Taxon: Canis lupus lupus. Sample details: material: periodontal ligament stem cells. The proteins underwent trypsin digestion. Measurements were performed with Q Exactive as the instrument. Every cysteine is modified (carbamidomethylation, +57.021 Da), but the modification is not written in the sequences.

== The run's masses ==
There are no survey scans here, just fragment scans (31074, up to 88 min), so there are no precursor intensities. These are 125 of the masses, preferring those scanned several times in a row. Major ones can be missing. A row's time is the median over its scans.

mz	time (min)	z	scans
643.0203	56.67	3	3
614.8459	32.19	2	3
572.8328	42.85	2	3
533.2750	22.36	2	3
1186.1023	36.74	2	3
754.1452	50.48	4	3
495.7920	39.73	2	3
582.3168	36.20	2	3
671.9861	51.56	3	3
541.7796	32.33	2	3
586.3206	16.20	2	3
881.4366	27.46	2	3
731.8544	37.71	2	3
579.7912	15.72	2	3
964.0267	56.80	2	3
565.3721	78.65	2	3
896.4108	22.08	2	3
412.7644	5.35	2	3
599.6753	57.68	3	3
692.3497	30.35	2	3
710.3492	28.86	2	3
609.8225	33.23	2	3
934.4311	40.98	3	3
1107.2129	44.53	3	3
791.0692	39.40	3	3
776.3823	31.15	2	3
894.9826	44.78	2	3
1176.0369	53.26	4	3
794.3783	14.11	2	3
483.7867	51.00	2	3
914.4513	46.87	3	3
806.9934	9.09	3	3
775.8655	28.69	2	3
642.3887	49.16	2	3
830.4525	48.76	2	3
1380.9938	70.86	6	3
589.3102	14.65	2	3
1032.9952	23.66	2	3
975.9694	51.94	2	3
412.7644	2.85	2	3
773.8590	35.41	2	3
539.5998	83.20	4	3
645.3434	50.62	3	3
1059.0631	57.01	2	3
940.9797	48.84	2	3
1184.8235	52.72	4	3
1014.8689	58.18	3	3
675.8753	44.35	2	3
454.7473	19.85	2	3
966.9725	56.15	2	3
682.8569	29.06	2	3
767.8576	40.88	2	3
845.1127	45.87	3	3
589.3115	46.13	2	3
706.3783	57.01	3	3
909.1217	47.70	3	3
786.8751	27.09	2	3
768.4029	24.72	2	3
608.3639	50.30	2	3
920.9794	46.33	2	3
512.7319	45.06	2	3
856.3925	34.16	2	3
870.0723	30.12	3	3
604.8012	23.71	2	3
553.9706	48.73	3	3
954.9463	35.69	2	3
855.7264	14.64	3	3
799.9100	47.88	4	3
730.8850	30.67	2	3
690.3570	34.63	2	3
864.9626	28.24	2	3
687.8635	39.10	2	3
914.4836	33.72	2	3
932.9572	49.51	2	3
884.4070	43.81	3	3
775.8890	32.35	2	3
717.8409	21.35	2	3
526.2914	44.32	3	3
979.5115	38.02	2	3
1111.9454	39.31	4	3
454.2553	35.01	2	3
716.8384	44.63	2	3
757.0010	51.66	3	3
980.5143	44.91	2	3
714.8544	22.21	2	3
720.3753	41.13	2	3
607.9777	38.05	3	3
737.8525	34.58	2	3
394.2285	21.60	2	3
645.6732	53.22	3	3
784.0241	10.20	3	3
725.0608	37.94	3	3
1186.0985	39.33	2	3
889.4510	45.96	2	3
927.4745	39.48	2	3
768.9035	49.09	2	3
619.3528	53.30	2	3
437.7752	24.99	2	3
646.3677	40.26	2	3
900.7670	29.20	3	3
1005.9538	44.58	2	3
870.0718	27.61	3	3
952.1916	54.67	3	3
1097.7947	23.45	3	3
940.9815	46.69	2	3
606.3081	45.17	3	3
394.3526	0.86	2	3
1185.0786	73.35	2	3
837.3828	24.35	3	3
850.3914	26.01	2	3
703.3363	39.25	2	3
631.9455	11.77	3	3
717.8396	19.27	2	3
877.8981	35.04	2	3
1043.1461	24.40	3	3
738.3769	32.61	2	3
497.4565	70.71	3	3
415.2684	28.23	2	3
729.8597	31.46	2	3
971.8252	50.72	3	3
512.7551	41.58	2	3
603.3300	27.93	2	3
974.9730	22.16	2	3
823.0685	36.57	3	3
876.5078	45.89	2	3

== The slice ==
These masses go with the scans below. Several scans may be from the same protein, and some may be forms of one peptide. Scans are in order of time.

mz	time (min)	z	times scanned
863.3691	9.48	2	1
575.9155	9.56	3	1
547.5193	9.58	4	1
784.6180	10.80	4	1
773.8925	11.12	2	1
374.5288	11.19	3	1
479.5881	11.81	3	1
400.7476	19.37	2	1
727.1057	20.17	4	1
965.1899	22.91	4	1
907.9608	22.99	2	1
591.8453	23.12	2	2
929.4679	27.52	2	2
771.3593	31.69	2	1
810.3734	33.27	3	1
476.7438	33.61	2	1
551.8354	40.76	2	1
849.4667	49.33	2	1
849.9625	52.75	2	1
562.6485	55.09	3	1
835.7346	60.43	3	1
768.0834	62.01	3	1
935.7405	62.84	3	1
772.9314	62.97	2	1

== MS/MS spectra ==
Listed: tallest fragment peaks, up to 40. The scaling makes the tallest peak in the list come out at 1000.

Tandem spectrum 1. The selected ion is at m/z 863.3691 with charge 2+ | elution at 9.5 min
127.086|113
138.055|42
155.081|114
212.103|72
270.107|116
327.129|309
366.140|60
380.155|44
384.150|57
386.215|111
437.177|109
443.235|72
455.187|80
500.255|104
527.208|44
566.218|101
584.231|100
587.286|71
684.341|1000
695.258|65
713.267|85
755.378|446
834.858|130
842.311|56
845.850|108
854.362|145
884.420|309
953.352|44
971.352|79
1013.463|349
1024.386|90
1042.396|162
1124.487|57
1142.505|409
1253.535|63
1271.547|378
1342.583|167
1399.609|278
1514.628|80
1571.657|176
Fragment assignments:
| m/z | ion |
|---|---|
| 684.341 | y8 |
| 755.378 | y9 |
| 1142.505 | y12 |
| 1271.547 | y13 |
| 1013.463 | y11 |
| 327.129 | b4 |
| 884.420 | y10 |
| 1399.609 | y15 |
| 1571.657 | y17 |
| 1342.583 | y14 |
| 1042.396 | b11 |
| 854.362 | precursor-H2O++ |
| 834.858 | y18++ |
| 270.107 | int PGD |
| 155.081 | b2 |
| 127.086 | a2 |
| 386.215 | y4 |
| 437.177 | b6-H2O |
| 500.255 | y6 |
| 566.218 | b7-H2O |
| 584.231 | b7 |
| 1024.386 | b11-H2O |
| 713.267 | b8 |
| 455.187 | b6 |
| 1514.628 | y16 |
| 971.352 | b10 |
| 443.235 | y5 |
| 212.103 | b3 |
| 587.286 | y7 |
| 695.258 | b8-H2O |
| 1253.535 | y13-H2O |
| 366.140 | b5-H2O |
| 1124.487 | y12-H2O |
| 384.150 | b5 |
| 842.311 | b9 |
| 527.208 | int PGDGAE |
| 953.352 | b10-H2O |
Suggested sequence: GPGDGAEEEEAPSGGPGGR - almost certain

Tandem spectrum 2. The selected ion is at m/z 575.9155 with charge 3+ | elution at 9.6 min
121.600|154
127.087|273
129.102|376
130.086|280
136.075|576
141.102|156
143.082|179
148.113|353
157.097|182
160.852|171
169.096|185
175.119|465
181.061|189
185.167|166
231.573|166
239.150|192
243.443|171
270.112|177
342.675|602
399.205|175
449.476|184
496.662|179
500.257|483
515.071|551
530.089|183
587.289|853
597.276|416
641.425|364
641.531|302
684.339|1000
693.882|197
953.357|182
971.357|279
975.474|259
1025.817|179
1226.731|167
Same neutral mass as scan 1, in a different charge state and at about the same time. Shared peaks include scan 1's b10, y6, y7 and y8.
Fragment assignments:
| m/z | ion |
|---|---|
| 684.339 | y8 |
| 587.289 | y7 |
| 342.675 | y8++ |
| 500.257 | y6 |
| 175.119 | y1 |
| 971.357 | b10 |
| 127.087 | a2 |
Suggested sequence: GPGDGAEEEEAPSGGPGGR - highly likely

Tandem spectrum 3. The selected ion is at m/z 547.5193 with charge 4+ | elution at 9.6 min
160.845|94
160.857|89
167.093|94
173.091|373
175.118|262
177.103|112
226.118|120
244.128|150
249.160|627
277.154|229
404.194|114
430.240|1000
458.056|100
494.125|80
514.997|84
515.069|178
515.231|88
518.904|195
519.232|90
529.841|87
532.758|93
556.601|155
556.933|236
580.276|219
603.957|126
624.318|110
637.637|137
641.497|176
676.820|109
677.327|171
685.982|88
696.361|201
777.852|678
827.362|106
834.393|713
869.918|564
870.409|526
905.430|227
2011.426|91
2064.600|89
Fragment assignments:
| m/z | ion |
|---|---|
| 430.240 | y4 |
| 834.393 | y17++ |
| 777.852 | y16++ |
| 249.160 | a2 |
| 869.918 | y18++ |
| 870.409 | b18-H2O++ |
| 173.091 | int TA |
| 175.118 | y1 |
| 556.933 | y17+++ M+1 |
| 277.154 | b2 |
| 905.430 | y19++ |
| 580.276 | y18+++ |
| 518.904 | y16+++ |
| 677.327 | y14++ M+1 |
| 556.601 | y17+++ |
| 244.128 | int TAA |
| 637.637 | y20+++ |
| 603.957 | y19+++ |
| 226.118 | int TAA-H2O |
| 624.318 | y6 |
| 676.820 | y14++ |
Suggested sequence: IYTAALSDRDQGGSGAGHPASR - highly likely

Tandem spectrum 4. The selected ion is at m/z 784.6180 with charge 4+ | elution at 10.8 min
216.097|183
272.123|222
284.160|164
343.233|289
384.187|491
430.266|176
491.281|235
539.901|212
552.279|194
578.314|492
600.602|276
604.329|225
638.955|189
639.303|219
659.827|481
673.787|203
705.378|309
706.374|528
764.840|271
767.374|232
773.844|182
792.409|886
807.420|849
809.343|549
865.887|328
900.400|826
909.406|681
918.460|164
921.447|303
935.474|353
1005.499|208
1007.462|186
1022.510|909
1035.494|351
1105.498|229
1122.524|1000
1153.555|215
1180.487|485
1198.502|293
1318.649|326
Fragment assignments:
| m/z | ion |
|---|---|
| 1122.524 | y11 |
| 792.409 | y8 |
| 900.400 | b19-H2O++ |
| 909.406 | b19++ |
| 809.343 | b17++ |
| 659.827 | y13++ |
| 1035.494 | y10 |
| 865.887 | b18++ |
| 1318.649 | y13 |
| 705.378 | y7 |
| 921.447 | y9 |
| 343.233 | y3 |
| 1105.498 | y11-NH3 |
| 604.329 | y6 |
| 272.123 | b3 |
| 539.901 | b17+++ |
| 638.955 | b20+++ |
| 1007.462 | b21++ |
| 430.266 | y4 |
| 284.160 | int SPV |
Suggested sequence: SPSPSSPAAANHHSSSDISPVSNESTSSSPVK - highly likely
Probable co-eluting peptide: APNTPASGANGDGSMSQTQSGSTVK [z=3] - b4 384.187, y5 491.281, b6 552.279, y6 578.314, y7 706.374, y8 807.420, y9 935.474, y10 1022.510, y11 1153.555

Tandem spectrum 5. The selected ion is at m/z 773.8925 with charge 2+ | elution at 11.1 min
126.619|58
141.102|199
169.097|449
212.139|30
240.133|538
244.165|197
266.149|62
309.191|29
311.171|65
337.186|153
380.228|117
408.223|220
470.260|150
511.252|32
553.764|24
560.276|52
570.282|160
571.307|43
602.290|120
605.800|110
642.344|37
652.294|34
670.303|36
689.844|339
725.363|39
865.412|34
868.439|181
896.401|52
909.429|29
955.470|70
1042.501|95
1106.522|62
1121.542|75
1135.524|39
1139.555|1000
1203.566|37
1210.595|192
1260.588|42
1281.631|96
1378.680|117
Fragment assignments:
| m/z | ion |
|---|---|
| 1139.555 | y11 |
| 240.133 | int APA |
| 169.097 | b2 |
| 689.844 | y14++ |
| 408.223 | b5 |
| 141.102 | a2 |
| 244.165 | y2 |
| 1210.595 | y12 |
| 868.439 | y8 |
| 570.282 | y11++ |
| 337.186 | b4 |
| 470.260 | y4 |
| 380.228 | a5 |
| 1378.680 | y14 |
| 605.800 | y12++ |
| 1281.631 | y13 |
| 1042.501 | y10 |
| 1121.542 | y11-H2O |
| 955.470 | y9 |
| 311.171 | int APAA |
| 266.149 | b3 |
| 571.307 | y5 |
| 725.363 | y15++ |
| 642.344 | y6 |
| 511.252 | int PAAPSS |
| 309.191 | a4 |
Suggested sequence: PAPAAPSSPEATPEPK - almost certain

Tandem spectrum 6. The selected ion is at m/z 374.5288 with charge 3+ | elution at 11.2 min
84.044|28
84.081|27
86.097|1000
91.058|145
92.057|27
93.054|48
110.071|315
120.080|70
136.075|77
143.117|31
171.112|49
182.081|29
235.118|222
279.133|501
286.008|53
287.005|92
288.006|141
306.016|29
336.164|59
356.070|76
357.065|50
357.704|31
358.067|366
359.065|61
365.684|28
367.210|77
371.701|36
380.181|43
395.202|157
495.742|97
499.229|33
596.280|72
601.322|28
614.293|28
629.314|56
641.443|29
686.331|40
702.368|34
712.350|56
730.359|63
Fragment assignments:
| m/z | ion |
|---|---|
| 86.097 | Imm-L/I |
| 279.133 | y2 |
| 110.071 | Imm-H |
| 235.118 | int HP |
| 395.202 | int GSLH |
| 495.742 | y9-H2O++ |
| 136.075 | Imm-Y |
| 596.280 | y5-H2O |
| 336.164 | int PHT |
| 171.112 | b2 |
| 380.181 | y3 |
| 371.701 | b7++ |
| 499.229 | y4-H2O |
| 143.117 | a2 |
| 182.081 | y1 |
| 614.293 | y5 |
Suggested sequence: LGSLHPHTPY - almost certain

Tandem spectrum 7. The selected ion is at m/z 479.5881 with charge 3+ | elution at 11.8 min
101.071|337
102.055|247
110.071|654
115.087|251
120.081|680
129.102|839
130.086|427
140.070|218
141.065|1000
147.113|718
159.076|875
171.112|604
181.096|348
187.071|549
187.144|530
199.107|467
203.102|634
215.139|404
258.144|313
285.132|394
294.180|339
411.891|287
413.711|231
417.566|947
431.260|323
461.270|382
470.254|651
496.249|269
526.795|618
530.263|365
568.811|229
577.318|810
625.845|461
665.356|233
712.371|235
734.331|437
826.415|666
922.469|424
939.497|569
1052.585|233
Fragment assignments:
| m/z | ion |
|---|---|
| 417.566 | y11+++ |
| 159.076 | a2 |
| 129.102 | y1-H2O |
| 577.318 | y10++ |
| 147.113 | y1 |
| 826.415 | y7 |
| 110.071 | Imm-H |
| 470.254 | y8++ |
| 526.795 | y9++ |
| 171.112 | int PT-CO |
| 939.497 | y8 |
| 187.071 | b2 |
| 187.144 | int TL-CO |
| 199.107 | int PT |
| 625.845 | y11++ |
| 130.086 | y1-NH3 |
| 922.469 | y8-NH3 |
| 215.139 | int TL |
| 461.270 | y4 |
| 181.096 | int PT-H2O |
| 712.371 | y6 |
| 1052.585 | y9 |
| 413.711 | y7++ |
| 568.811 | y10-NH3++ |
Suggested sequence: ADPTLLNNHSNLK - almost certain

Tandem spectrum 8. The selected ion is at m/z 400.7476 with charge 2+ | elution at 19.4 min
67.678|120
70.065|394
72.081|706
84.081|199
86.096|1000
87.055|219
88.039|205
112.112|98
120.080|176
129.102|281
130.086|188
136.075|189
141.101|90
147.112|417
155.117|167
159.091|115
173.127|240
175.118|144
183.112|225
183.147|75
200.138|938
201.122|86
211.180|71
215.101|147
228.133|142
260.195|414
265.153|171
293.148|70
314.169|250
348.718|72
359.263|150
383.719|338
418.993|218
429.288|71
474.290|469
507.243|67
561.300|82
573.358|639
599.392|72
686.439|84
Fragment assignments:
| m/z | ion |
|---|---|
| 86.096 | Imm-L/I |
| 200.138 | a2 |
| 72.081 | Imm-V |
| 573.358 | y5 |
| 474.290 | y4 |
| 147.112 | y1 |
| 260.195 | y2 |
| 129.102 | y1-H2O |
| 314.169 | int VDV |
| 87.055 | a1 |
| 88.039 | Imm-D |
| 84.081 | Imm-K-NH3 |
| 130.086 | y1-NH3 |
| 359.263 | y3 |
| 215.101 | int VD |
| 228.133 | b2 |
| 686.439 | y6 |
Suggested sequence: NLVDVLK - almost certain

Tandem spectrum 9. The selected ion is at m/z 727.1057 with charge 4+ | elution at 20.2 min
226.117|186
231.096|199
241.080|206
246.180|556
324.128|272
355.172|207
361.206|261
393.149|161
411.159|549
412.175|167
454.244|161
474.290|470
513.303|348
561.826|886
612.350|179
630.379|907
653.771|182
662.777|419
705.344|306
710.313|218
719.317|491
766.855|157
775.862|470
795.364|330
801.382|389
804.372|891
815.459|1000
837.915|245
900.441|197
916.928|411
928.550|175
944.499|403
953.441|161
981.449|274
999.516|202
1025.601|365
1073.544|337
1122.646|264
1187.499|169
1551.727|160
Fragment assignments:
| m/z | ion |
|---|---|
| 815.459 | y8 |
| 630.379 | y6 |
| 804.372 | b16++ |
| 246.180 | y2 |
| 411.159 | b4 |
| 719.317 | b14++ |
| 474.290 | y4 |
| 775.862 | b15++ |
| 662.777 | b13++ |
| 916.928 | b18++ |
| 944.499 | y9 |
| 1073.544 | y10 |
| 795.364 | b16-H2O++ |
| 981.449 | b19++ |
| 324.128 | b3 |
| 361.206 | y3 |
| 710.313 | b14-H2O++ |
| 226.117 | int PQ |
| 653.771 | b13-H2O++ |
| 1187.499 | b12 |
| 393.149 | b4-H2O |
| 766.855 | b15-H2O++ |
Suggested sequence: EGHSPEGSTAAYHLLGPQEEGQGVLDVK - almost certain

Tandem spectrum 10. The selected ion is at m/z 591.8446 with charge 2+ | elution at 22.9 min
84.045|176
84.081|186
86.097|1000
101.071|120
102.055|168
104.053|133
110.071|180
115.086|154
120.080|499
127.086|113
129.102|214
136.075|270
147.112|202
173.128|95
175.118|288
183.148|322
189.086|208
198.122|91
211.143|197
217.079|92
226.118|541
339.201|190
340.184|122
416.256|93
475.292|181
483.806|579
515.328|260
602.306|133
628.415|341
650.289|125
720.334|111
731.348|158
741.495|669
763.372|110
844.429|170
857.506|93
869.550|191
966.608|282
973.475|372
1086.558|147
Fragment assignments:
| m/z | ion |
|---|---|
| 86.097 | Imm-L/I |
| 741.495 | y6 |
| 483.806 | y8++ |
| 226.118 | int PQ |
| 628.415 | y5 |
| 175.118 | y1 |
| 966.608 | y8 |
| 515.328 | y4 |
| 189.086 | a2 |
| 869.550 | y7 |
| 339.201 | int PQL |
| 475.292 | y8-NH3++ |
| 84.045 | Imm-E-H2O |
| 102.055 | Imm-E |
| 101.071 | Imm-Q |
| 416.256 | y3 |
| 217.079 | b2 |
| 198.122 | int PQ-CO |
Suggested sequence: SEPQLIVQLR - almost certain

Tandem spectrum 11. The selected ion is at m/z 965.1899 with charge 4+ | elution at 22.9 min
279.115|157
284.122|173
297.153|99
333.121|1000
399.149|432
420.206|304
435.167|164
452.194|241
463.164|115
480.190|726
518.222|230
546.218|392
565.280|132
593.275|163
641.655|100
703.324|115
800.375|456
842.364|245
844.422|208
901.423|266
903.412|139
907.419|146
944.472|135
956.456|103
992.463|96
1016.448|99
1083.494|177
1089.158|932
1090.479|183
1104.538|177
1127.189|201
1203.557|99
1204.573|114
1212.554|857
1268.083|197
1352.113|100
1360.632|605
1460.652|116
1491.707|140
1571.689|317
Fragment assignments:
| m/z | ion |
|---|---|
| 333.121 | b3 |
| 1089.158 | y30+++ |
| 1212.554 | y22++ |
| 480.190 | b4 |
| 1360.632 | y25++ |
| 800.375 | y8 |
| 399.149 | int PGED |
| 546.218 | int PGEDF |
| 1571.689 | y15 |
| 420.206 | y4 |
| 901.423 | y9 |
| 452.194 | a4 |
| 1268.083 | y23-NH3++ |
| 284.122 | int PGE |
| 593.275 | b5 |
| 279.115 | int MF |
| 907.419 | y25+++ |
| 903.412 | y17++ |
| 565.280 | a5 |
| 463.164 | b4-NH3 |
| 703.324 | y7 |
| 1352.113 | y25-NH3++ |
| 297.153 | int PAQ |
| 1016.448 | y10 |
| 1203.557 | y22-H2O++ |
Suggested sequence: SNMFIPGEDFPAQPQQQHPHPSLEEDTPPADSGEK - highly likely

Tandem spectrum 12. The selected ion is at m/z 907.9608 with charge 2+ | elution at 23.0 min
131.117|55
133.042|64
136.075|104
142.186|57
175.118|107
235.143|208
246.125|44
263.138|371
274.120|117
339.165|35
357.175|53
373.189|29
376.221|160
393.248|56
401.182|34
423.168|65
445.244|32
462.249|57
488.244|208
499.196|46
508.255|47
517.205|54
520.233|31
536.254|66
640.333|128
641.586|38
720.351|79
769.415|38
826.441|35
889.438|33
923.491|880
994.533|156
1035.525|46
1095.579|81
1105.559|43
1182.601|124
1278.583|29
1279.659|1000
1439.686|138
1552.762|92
Fragment assignments:
| m/z | ion |
|---|---|
| 1279.659 | y13 |
| 923.491 | y9 |
| 263.138 | b2 |
| 488.244 | y4 |
| 235.143 | a2 |
| 376.221 | b3 |
| 994.533 | y10 |
| 1439.686 | y14 |
| 640.333 | y13++ |
| 1182.601 | y12 |
| 274.120 | int LC |
| 175.118 | y1 |
| 136.075 | Imm-Y |
| 1552.762 | y15 |
| 1095.579 | y11 |
| 536.254 | b4 |
| 133.042 | Imm-C(cam) |
| 462.249 | y9++ |
| 357.175 | int PSTA |
| 508.255 | a4 |
| 246.125 | int LC-CO |
| 769.415 | y7 |
| 826.441 | y8 |
| 373.189 | int VLC |
Suggested sequence: YVLCPSTAPGPALPTDR - almost certain

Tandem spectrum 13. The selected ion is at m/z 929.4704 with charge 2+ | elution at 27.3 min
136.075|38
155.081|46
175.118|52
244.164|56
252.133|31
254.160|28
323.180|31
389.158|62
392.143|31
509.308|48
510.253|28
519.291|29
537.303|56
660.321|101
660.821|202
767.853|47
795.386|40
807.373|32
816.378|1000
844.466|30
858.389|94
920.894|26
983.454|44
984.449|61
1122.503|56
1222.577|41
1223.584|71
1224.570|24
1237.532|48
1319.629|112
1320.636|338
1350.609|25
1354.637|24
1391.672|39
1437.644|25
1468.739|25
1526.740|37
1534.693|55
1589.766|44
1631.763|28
Fragment assignments:
| m/z | ion |
|---|---|
| 816.378 | y15++ |
| 858.389 | y8 |
| 1122.503 | y10 |
| 1534.693 | y14 |
| 175.118 | y1 |
| 1237.532 | y11 |
| 767.853 | y14++ |
| 136.075 | Imm-Y |
| 807.373 | y15-H2O++ |
| 510.253 | int PPSLD |
| 1631.763 | y15 |
| 1350.609 | y12 |
| 1437.644 | y13 |
Suggested sequence: LLPPSLDTYPEGGEVDR - almost certain

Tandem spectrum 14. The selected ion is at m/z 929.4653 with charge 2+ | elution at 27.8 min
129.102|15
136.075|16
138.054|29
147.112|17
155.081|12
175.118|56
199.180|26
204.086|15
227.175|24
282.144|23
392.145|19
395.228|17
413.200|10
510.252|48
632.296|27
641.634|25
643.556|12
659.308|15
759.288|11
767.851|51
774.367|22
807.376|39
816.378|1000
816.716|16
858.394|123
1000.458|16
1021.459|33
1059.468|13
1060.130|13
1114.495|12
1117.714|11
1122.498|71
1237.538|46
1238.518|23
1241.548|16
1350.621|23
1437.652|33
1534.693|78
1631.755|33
The same precursor as scan 13. The peaks in common include that scan's y10, y11, y12, y13, y14, y14++, y15 and y15++.
Fragment assignments:
| m/z | ion |
|---|---|
| 816.378 | y15++ |
| 858.394 | y8 |
| 1534.693 | y14 |
| 1122.498 | y10 |
| 175.118 | y1 |
| 767.851 | y14++ |
| 510.252 | int PPSLD |
| 1237.538 | y11 |
| 807.376 | y15-H2O++ |
| 1631.755 | y15 |
| 1437.652 | y13 |
| 1021.459 | y9 |
| 632.296 | y6 |
| 199.180 | a2 |
| 227.175 | b2 |
| 1350.621 | y12 |
| 282.144 | int PPS |
| 395.228 | int LPPS |
| 136.075 | Imm-Y |
| 413.200 | int PSLD |
Suggested sequence: LLPPSLDTYPEGGEVDR - almost certain

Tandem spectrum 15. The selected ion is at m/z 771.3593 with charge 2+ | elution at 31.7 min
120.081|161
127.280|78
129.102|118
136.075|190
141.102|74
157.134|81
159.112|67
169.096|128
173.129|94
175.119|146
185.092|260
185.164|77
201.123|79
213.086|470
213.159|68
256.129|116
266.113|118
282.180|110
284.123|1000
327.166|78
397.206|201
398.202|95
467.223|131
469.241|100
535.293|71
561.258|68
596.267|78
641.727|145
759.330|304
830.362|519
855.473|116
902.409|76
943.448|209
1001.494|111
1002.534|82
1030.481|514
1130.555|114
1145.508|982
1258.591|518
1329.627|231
Fragment assignments:
| m/z | ion |
|---|---|
| 284.123 | b3 |
| 1145.508 | y9 |
| 830.362 | y6 |
| 1258.591 | y10 |
| 1030.481 | y8 |
| 213.086 | b2 |
| 759.330 | y5 |
| 185.092 | a2 |
| 1329.627 | y11 |
| 943.448 | y7 |
| 397.206 | b4 |
| 136.075 | Imm-Y |
| 175.119 | y1 |
| 467.223 | y3 |
| 169.096 | int PA |
| 266.113 | b3-H2O |
| 256.129 | a3 |
| 282.180 | int PAL |
| 173.129 | int SL-CO |
| 201.123 | int SL |
| 596.267 | y4 |
| 141.102 | int PA-CO |
Suggested sequence: DPALDSLAYEYER - almost certain

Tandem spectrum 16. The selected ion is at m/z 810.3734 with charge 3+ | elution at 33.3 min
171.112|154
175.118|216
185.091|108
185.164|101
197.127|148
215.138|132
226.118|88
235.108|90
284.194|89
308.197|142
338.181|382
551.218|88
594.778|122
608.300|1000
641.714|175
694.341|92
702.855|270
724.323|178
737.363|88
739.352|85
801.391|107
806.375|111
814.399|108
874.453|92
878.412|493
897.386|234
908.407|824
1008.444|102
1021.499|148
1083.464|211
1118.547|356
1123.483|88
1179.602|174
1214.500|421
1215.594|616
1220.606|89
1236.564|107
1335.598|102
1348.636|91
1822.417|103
Fragment assignments:
| m/z | ion |
|---|---|
| 608.300 | y11++ |
| 908.407 | y8 |
| 1215.594 | y11 |
| 1214.500 | b10 |
| 338.181 | y2 |
| 1118.547 | y10 |
| 897.386 | b8 |
| 175.118 | y1 |
| 1083.464 | b9 |
| 724.323 | y6 |
| 171.112 | int LG |
| 1021.499 | y9 |
| 308.197 | int PPL |
| 185.091 | int PS |
| 185.164 | a2 |
Suggested sequence: VLGHSDQCWMPPLPSPSSDYR - almost certain

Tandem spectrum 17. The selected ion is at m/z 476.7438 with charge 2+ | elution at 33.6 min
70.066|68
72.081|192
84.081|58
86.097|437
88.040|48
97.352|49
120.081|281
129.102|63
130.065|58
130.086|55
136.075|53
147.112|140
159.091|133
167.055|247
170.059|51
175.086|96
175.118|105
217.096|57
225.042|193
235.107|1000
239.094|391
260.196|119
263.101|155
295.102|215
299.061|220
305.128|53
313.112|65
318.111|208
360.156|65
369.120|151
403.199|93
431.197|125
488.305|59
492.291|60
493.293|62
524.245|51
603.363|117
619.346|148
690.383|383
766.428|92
Fragment assignments:
| m/z | ion |
|---|---|
| 235.107 | a2 |
| 86.097 | Imm-L/I |
| 690.383 | y6 |
| 120.081 | Imm-F |
| 318.111 | int AMD |
| 263.101 | b2 |
| 619.346 | y5 |
| 147.112 | y1 |
| 431.197 | int AMDI |
| 260.196 | y2 |
| 360.156 | int MDI |
| 129.102 | y1-H2O |
| 488.305 | y4 |
| 84.081 | Imm-K-NH3 |
| 130.086 | y1-NH3 |
| 88.040 | a1 |
Suggested sequence: DFAMDIIK - almost certain

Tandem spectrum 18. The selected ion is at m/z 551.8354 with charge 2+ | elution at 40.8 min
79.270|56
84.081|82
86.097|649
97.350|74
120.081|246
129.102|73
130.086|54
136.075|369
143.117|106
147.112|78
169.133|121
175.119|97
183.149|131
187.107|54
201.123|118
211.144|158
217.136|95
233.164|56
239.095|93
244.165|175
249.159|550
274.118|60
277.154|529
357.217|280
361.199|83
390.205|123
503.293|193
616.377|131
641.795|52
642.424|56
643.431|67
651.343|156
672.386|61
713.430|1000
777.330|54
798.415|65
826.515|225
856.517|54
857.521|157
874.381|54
Fragment assignments:
| m/z | ion |
|---|---|
| 713.430 | y7 |
| 86.097 | Imm-L/I |
| 249.159 | a2 |
| 277.154 | b2 |
| 136.075 | Imm-Y |
| 357.217 | y7++ |
| 826.515 | y8 |
| 503.293 | y5 |
| 211.144 | int LP |
| 616.377 | y6 |
| 183.149 | int LP-CO |
| 390.205 | y4 |
| 175.119 | y1 |
Suggested sequence: YLLPLITGGR - almost certain

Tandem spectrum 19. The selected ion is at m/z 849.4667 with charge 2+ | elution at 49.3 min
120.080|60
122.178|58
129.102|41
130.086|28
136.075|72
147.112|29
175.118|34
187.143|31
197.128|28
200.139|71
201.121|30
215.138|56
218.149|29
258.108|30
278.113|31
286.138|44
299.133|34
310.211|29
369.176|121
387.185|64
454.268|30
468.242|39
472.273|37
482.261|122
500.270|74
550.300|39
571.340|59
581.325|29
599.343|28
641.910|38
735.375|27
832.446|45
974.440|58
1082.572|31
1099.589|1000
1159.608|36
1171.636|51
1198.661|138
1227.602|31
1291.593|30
Fragment assignments:
| m/z | ion |
|---|---|
| 1099.589 | y10 |
| 1198.661 | y11 |
| 482.261 | b5-H2O |
| 369.176 | b4-H2O |
| 500.270 | b5 |
| 387.185 | b4 |
| 571.340 | a6 |
| 215.138 | int IT |
| 286.138 | b3 |
| 550.300 | y10++ |
| 472.273 | a5 |
| 175.118 | y1 |
| 187.143 | int IT-CO |
| 1082.572 | y10-NH3 |
| 581.325 | b6-H2O |
| 310.211 | int LVP |
| 599.343 | b6 |
| 197.128 | int VP |
Suggested sequence: GDITLVPTMNGTLPIR - highly likely

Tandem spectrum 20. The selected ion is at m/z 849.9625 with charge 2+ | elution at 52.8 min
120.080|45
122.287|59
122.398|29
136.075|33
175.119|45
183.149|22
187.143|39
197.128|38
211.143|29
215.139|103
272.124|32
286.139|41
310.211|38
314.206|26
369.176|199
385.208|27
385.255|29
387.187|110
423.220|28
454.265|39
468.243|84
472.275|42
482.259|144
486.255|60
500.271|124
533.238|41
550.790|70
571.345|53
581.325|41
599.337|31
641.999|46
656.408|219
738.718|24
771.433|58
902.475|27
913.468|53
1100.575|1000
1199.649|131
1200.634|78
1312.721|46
Relative to scan 19, this peptide measures about 0.99 Da heavier. The peaks in common include that scan's b3, b4, b5, b6 and y1. Shifted by that mass, divided by the ion's charge: that scan's y10 to 1100.575, y10++ to 550.790, y11 to 1199.649.
Fragment assignments:
| m/z | ion |
|---|---|
| 1100.575 | y10 |
| 656.408 | y6 |
| 369.176 | b4-H2O |
| 482.259 | b5-H2O |
| 1199.649 | y11 |
| 500.271 | b5 |
| 387.187 | b4 |
| 215.139 | int IT |
| 550.790 | y10++ |
| 771.433 | y7 |
| 571.345 | a6 |
| 1312.721 | y12 |
| 175.119 | y1 |
| 472.275 | a5 |
| 581.325 | b6-H2O |
| 286.139 | b3 |
| 187.143 | int IT-CO |
| 310.211 | int LVP |
| 197.128 | int VP |
| 599.337 | b6 |
| 385.255 | y3 |
| 211.143 | int LP |
| 902.475 | y8 |
| 314.206 | int TLV |
| 183.149 | int LP-CO |
Suggested sequence: GDITLVPTMN[Deamidated]GTLPIR - almost certain

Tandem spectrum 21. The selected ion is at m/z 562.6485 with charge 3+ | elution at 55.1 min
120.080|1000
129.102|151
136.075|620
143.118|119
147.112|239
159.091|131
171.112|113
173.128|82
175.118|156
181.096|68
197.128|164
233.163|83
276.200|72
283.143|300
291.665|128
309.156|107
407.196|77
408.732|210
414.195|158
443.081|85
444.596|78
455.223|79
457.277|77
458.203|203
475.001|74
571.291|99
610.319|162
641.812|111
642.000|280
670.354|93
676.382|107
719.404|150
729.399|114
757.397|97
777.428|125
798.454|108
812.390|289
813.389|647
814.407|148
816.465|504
Fragment assignments:
| m/z | ion |
|---|---|
| 120.080 | Imm-F |
| 816.465 | y7 |
| 147.112 | y1 |
| 408.732 | y7++ |
| 458.203 | int PTQM |
| 610.319 | b6 |
| 414.195 | b4 |
| 129.102 | y1-H2O |
| 719.404 | y6 |
| 143.118 | a2 |
| 171.112 | b2 |
| 798.454 | y7-H2O |
| 571.291 | int PTQML |
| 757.397 | b7 |
| 670.354 | int PTQMLV |
| 457.277 | int PVFL |
Suggested sequence: LGDQPVFLPTQMLVK - almost certain

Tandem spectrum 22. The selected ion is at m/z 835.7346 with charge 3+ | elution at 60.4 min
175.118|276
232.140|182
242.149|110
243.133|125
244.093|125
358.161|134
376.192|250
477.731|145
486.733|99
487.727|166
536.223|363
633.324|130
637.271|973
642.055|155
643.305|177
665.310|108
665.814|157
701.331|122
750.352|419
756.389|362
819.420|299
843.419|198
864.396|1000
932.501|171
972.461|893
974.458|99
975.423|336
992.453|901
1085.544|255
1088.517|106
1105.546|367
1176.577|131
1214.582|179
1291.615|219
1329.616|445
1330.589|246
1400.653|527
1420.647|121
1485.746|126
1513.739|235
Fragment assignments:
| m/z | ion |
|---|---|
| 864.396 | y8 |
| 637.271 | y6 |
| 992.453 | y9 |
| 972.461 | b8 |
| 1400.653 | b12 |
| 1329.616 | b11 |
| 750.352 | y7 |
| 1105.546 | y10 |
| 536.223 | y5 |
| 756.389 | b6 |
| 975.423 | y9-NH3 |
| 175.118 | y1 |
| 1085.544 | b9 |
| 376.192 | y4 |
| 1513.739 | b13 |
| 1291.615 | y12 |
| 843.419 | b7 |
| 232.140 | y2 |
| 1214.582 | b10 |
| 643.305 | b5 |
| 487.727 | y9-H2O++ |
| 665.814 | b11++ M+1 |
| 477.731 | b8-H2O++ |
| 358.161 | int LED |
| 1176.577 | y11 |
| 1485.746 | a13 |
| 243.133 | int EL |
| 1420.647 | y13 |
| 242.149 | int LQ |
| 665.310 | b11++ |
| 1088.517 | y10-NH3 |
| 486.733 | b8++ |
Suggested sequence: LRDEELSELEDALQNLTCGSGR - almost certain

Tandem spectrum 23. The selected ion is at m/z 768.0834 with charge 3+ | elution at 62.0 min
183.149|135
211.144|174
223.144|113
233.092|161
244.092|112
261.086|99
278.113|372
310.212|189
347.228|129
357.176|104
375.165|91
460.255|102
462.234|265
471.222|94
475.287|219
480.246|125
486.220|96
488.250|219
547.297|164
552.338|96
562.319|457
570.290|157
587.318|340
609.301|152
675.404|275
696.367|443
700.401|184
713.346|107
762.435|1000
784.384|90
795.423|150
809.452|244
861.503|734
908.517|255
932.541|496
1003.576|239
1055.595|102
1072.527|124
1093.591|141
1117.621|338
Fragment assignments:
| m/z | ion |
|---|---|
| 278.113 | b2 |
| 587.318 | b5 |
| 488.250 | b4 |
| 700.401 | b6 |
| 570.290 | b5-NH3 |
| 1072.527 | b9 |
| 460.255 | a4 |
| 261.086 | b2-NH3 |
| 471.222 | b4-NH3 |
| 375.165 | b3 |
Suggested sequence: YNPLVLENELNAALGLSGASVR picked at isotope +2 - more likely than not

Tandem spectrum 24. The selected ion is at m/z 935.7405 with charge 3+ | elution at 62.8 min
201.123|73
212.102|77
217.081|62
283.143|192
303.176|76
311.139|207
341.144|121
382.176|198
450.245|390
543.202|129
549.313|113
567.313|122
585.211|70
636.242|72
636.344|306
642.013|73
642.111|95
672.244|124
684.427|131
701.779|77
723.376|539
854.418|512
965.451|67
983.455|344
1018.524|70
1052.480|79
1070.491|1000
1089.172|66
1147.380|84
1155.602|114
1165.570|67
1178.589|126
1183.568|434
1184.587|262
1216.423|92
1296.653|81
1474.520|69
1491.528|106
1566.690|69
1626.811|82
Fragment assignments:
| m/z | ion |
|---|---|
| 1070.491 | y9 |
| 723.376 | y6 |
| 854.418 | y7 |
| 1183.568 | y10 |
| 450.245 | y3 |
| 983.455 | y8 |
| 636.344 | y5 |
| 543.202 | b5 |
| 672.244 | b6 |
| 341.144 | int PNE |
| 549.313 | y4 |
| 1491.528 | b15-H2O |
| 1216.423 | b12-H2O |
| 1296.653 | y11 |
| 1052.480 | y9-H2O |
| 212.102 | int PN |
| 303.176 | y2 |
| 201.123 | int SL |
| 585.211 | int PNEED |
| 965.451 | y8-H2O |
| 1165.570 | y10-H2O |
| 217.081 | int DT |
Suggested sequence: DSPNEEDSGDTSTSSLLSEMSSVFQR - almost certain

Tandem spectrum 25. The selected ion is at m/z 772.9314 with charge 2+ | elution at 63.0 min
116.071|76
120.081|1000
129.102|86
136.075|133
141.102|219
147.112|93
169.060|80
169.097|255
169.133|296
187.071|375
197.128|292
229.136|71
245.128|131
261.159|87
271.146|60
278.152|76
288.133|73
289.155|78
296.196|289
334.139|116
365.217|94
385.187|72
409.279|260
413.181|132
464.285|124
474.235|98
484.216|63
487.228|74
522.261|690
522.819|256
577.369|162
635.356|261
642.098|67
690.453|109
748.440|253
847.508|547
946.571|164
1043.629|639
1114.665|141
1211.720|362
Fragment assignments:
| m/z | ion |
|---|---|
| 120.081 | Imm-F |
| 1043.629 | y9 |
| 847.508 | y7 |
| 187.071 | b2 |
| 1211.720 | y11 |
| 169.133 | int PV-CO |
| 197.128 | int PV |
| 296.196 | int PVV |
| 635.356 | y5 |
| 409.279 | int PVVI |
| 169.097 | int PA |
| 748.440 | y6 |
| 141.102 | int PA-CO |
| 946.571 | y8 |
| 577.369 | int PAPVVI |
| 1114.665 | y10 |
| 413.181 | b4-H2O |
| 245.128 | int FP |
| 464.285 | int PAPVV |
| 334.139 | b3 |
| 365.217 | int PAPV |
| 147.112 | y1 |
| 129.102 | y1-H2O |
| 169.060 | b2-H2O |
| 278.152 | y2 |
| 484.216 | b5-H2O |
Suggested sequence: EGFPAPVVILPFMK - almost certain

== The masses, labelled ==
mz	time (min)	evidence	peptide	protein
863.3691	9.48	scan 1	GPGDGAEEEEAPSGGPGGR	CEND1
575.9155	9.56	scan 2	GPGDGAEEEEAPSGGPGGR	CEND1
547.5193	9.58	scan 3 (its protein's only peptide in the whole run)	IYTAALSDRDQGGSGAGHPASR	MYCBP2 (rests on one peptide)
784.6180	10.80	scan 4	SPSPSSPAAANHHSSSDISPVSNESTSSSPVK	PEX14
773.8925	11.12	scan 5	PAPAAPSSPEATPEPK	CEND1
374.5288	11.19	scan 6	LGSLHPHTPY	AXL
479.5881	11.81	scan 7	ADPTLLNNHSNLK	CEND1
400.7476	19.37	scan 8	NLVDVLK	APOB
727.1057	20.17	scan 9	EGHSPEGSTAAYHLLGPQEEGQGVLDVK	PEX14
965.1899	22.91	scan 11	SNMFIPGEDFPAQPQQQHPHPSLEEDTPPADSGEK	PCDH18
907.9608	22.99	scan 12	YVLCPSTAPGPALPTDR	AXL
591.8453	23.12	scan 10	SEPQLIVQLR	TRADD
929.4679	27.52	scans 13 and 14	LLPPSLDTYPEGGEVDR	PCDH18
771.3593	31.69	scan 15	DPALDSLAYEYER	TRADD
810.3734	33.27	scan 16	VLGHSDQCWMPPLPSPSSDYR	PCDH18
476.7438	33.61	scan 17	DFAMDIIK	PPA1
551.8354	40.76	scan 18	YLLPLITGGR	PEX14
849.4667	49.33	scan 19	GDITLVPTMNGTLPIR	PCDH18
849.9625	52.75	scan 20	GDITLVPTMN[Deamidated]GTLPIR	PCDH18
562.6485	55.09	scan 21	LGDQPVFLPTQMLVK	AXL
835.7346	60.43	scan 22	LRDEELSELEDALQNLTCGSGR	TRADD
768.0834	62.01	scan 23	YNPLVLENELNAALGLSGASVR picked at isotope +2 (uncertain)	APOB, if the peptide is right
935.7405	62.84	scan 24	DSPNEEDSGDTSTSSLLSEMSSVFQR	PCDH18
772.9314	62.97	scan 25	EGFPAPVVILPFMK	AXL

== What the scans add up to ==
- Scans 1, 2, 5 and 7: 3 peptides of Cell cycle exit and neuronal differentiation 1 (CEND1, A0A8C0YXB2). These scans cover residues 67-114 of its 149 residues.
- Scans 4, 9 and 18: 3 peptides of Peroxisomal membrane protein PEX14 (PEX14, A0A8C0QR36). These scans cover residues 135-144 and 252-311 of its 379 residues.
- Scans 6, 12, 21 and 25: 4 peptides of Tyrosine-protein kinase receptor UFO (AXL, A0A8C0M9E1). These scans cover residues 295-304, 610-623, 636-650 and 865-881 of its 893 residues.
- Scans 10, 15 and 22: 3 peptides of Tumor necrosis factor receptor type 1-associated DEATH domain protein (TRADD, A0A8I3NEJ2). These scans cover residues 95-104, 175-196 and 274-286 of its 340 residues.
- Scans 11, 13, 14, 16, 19, 20 and 24: 5 peptides of Protocadherin 18 (PCDH18, A0A8C0S7N7). These scans cover residues 751-766, 918-973 and 983-1025 of its 1129 residues.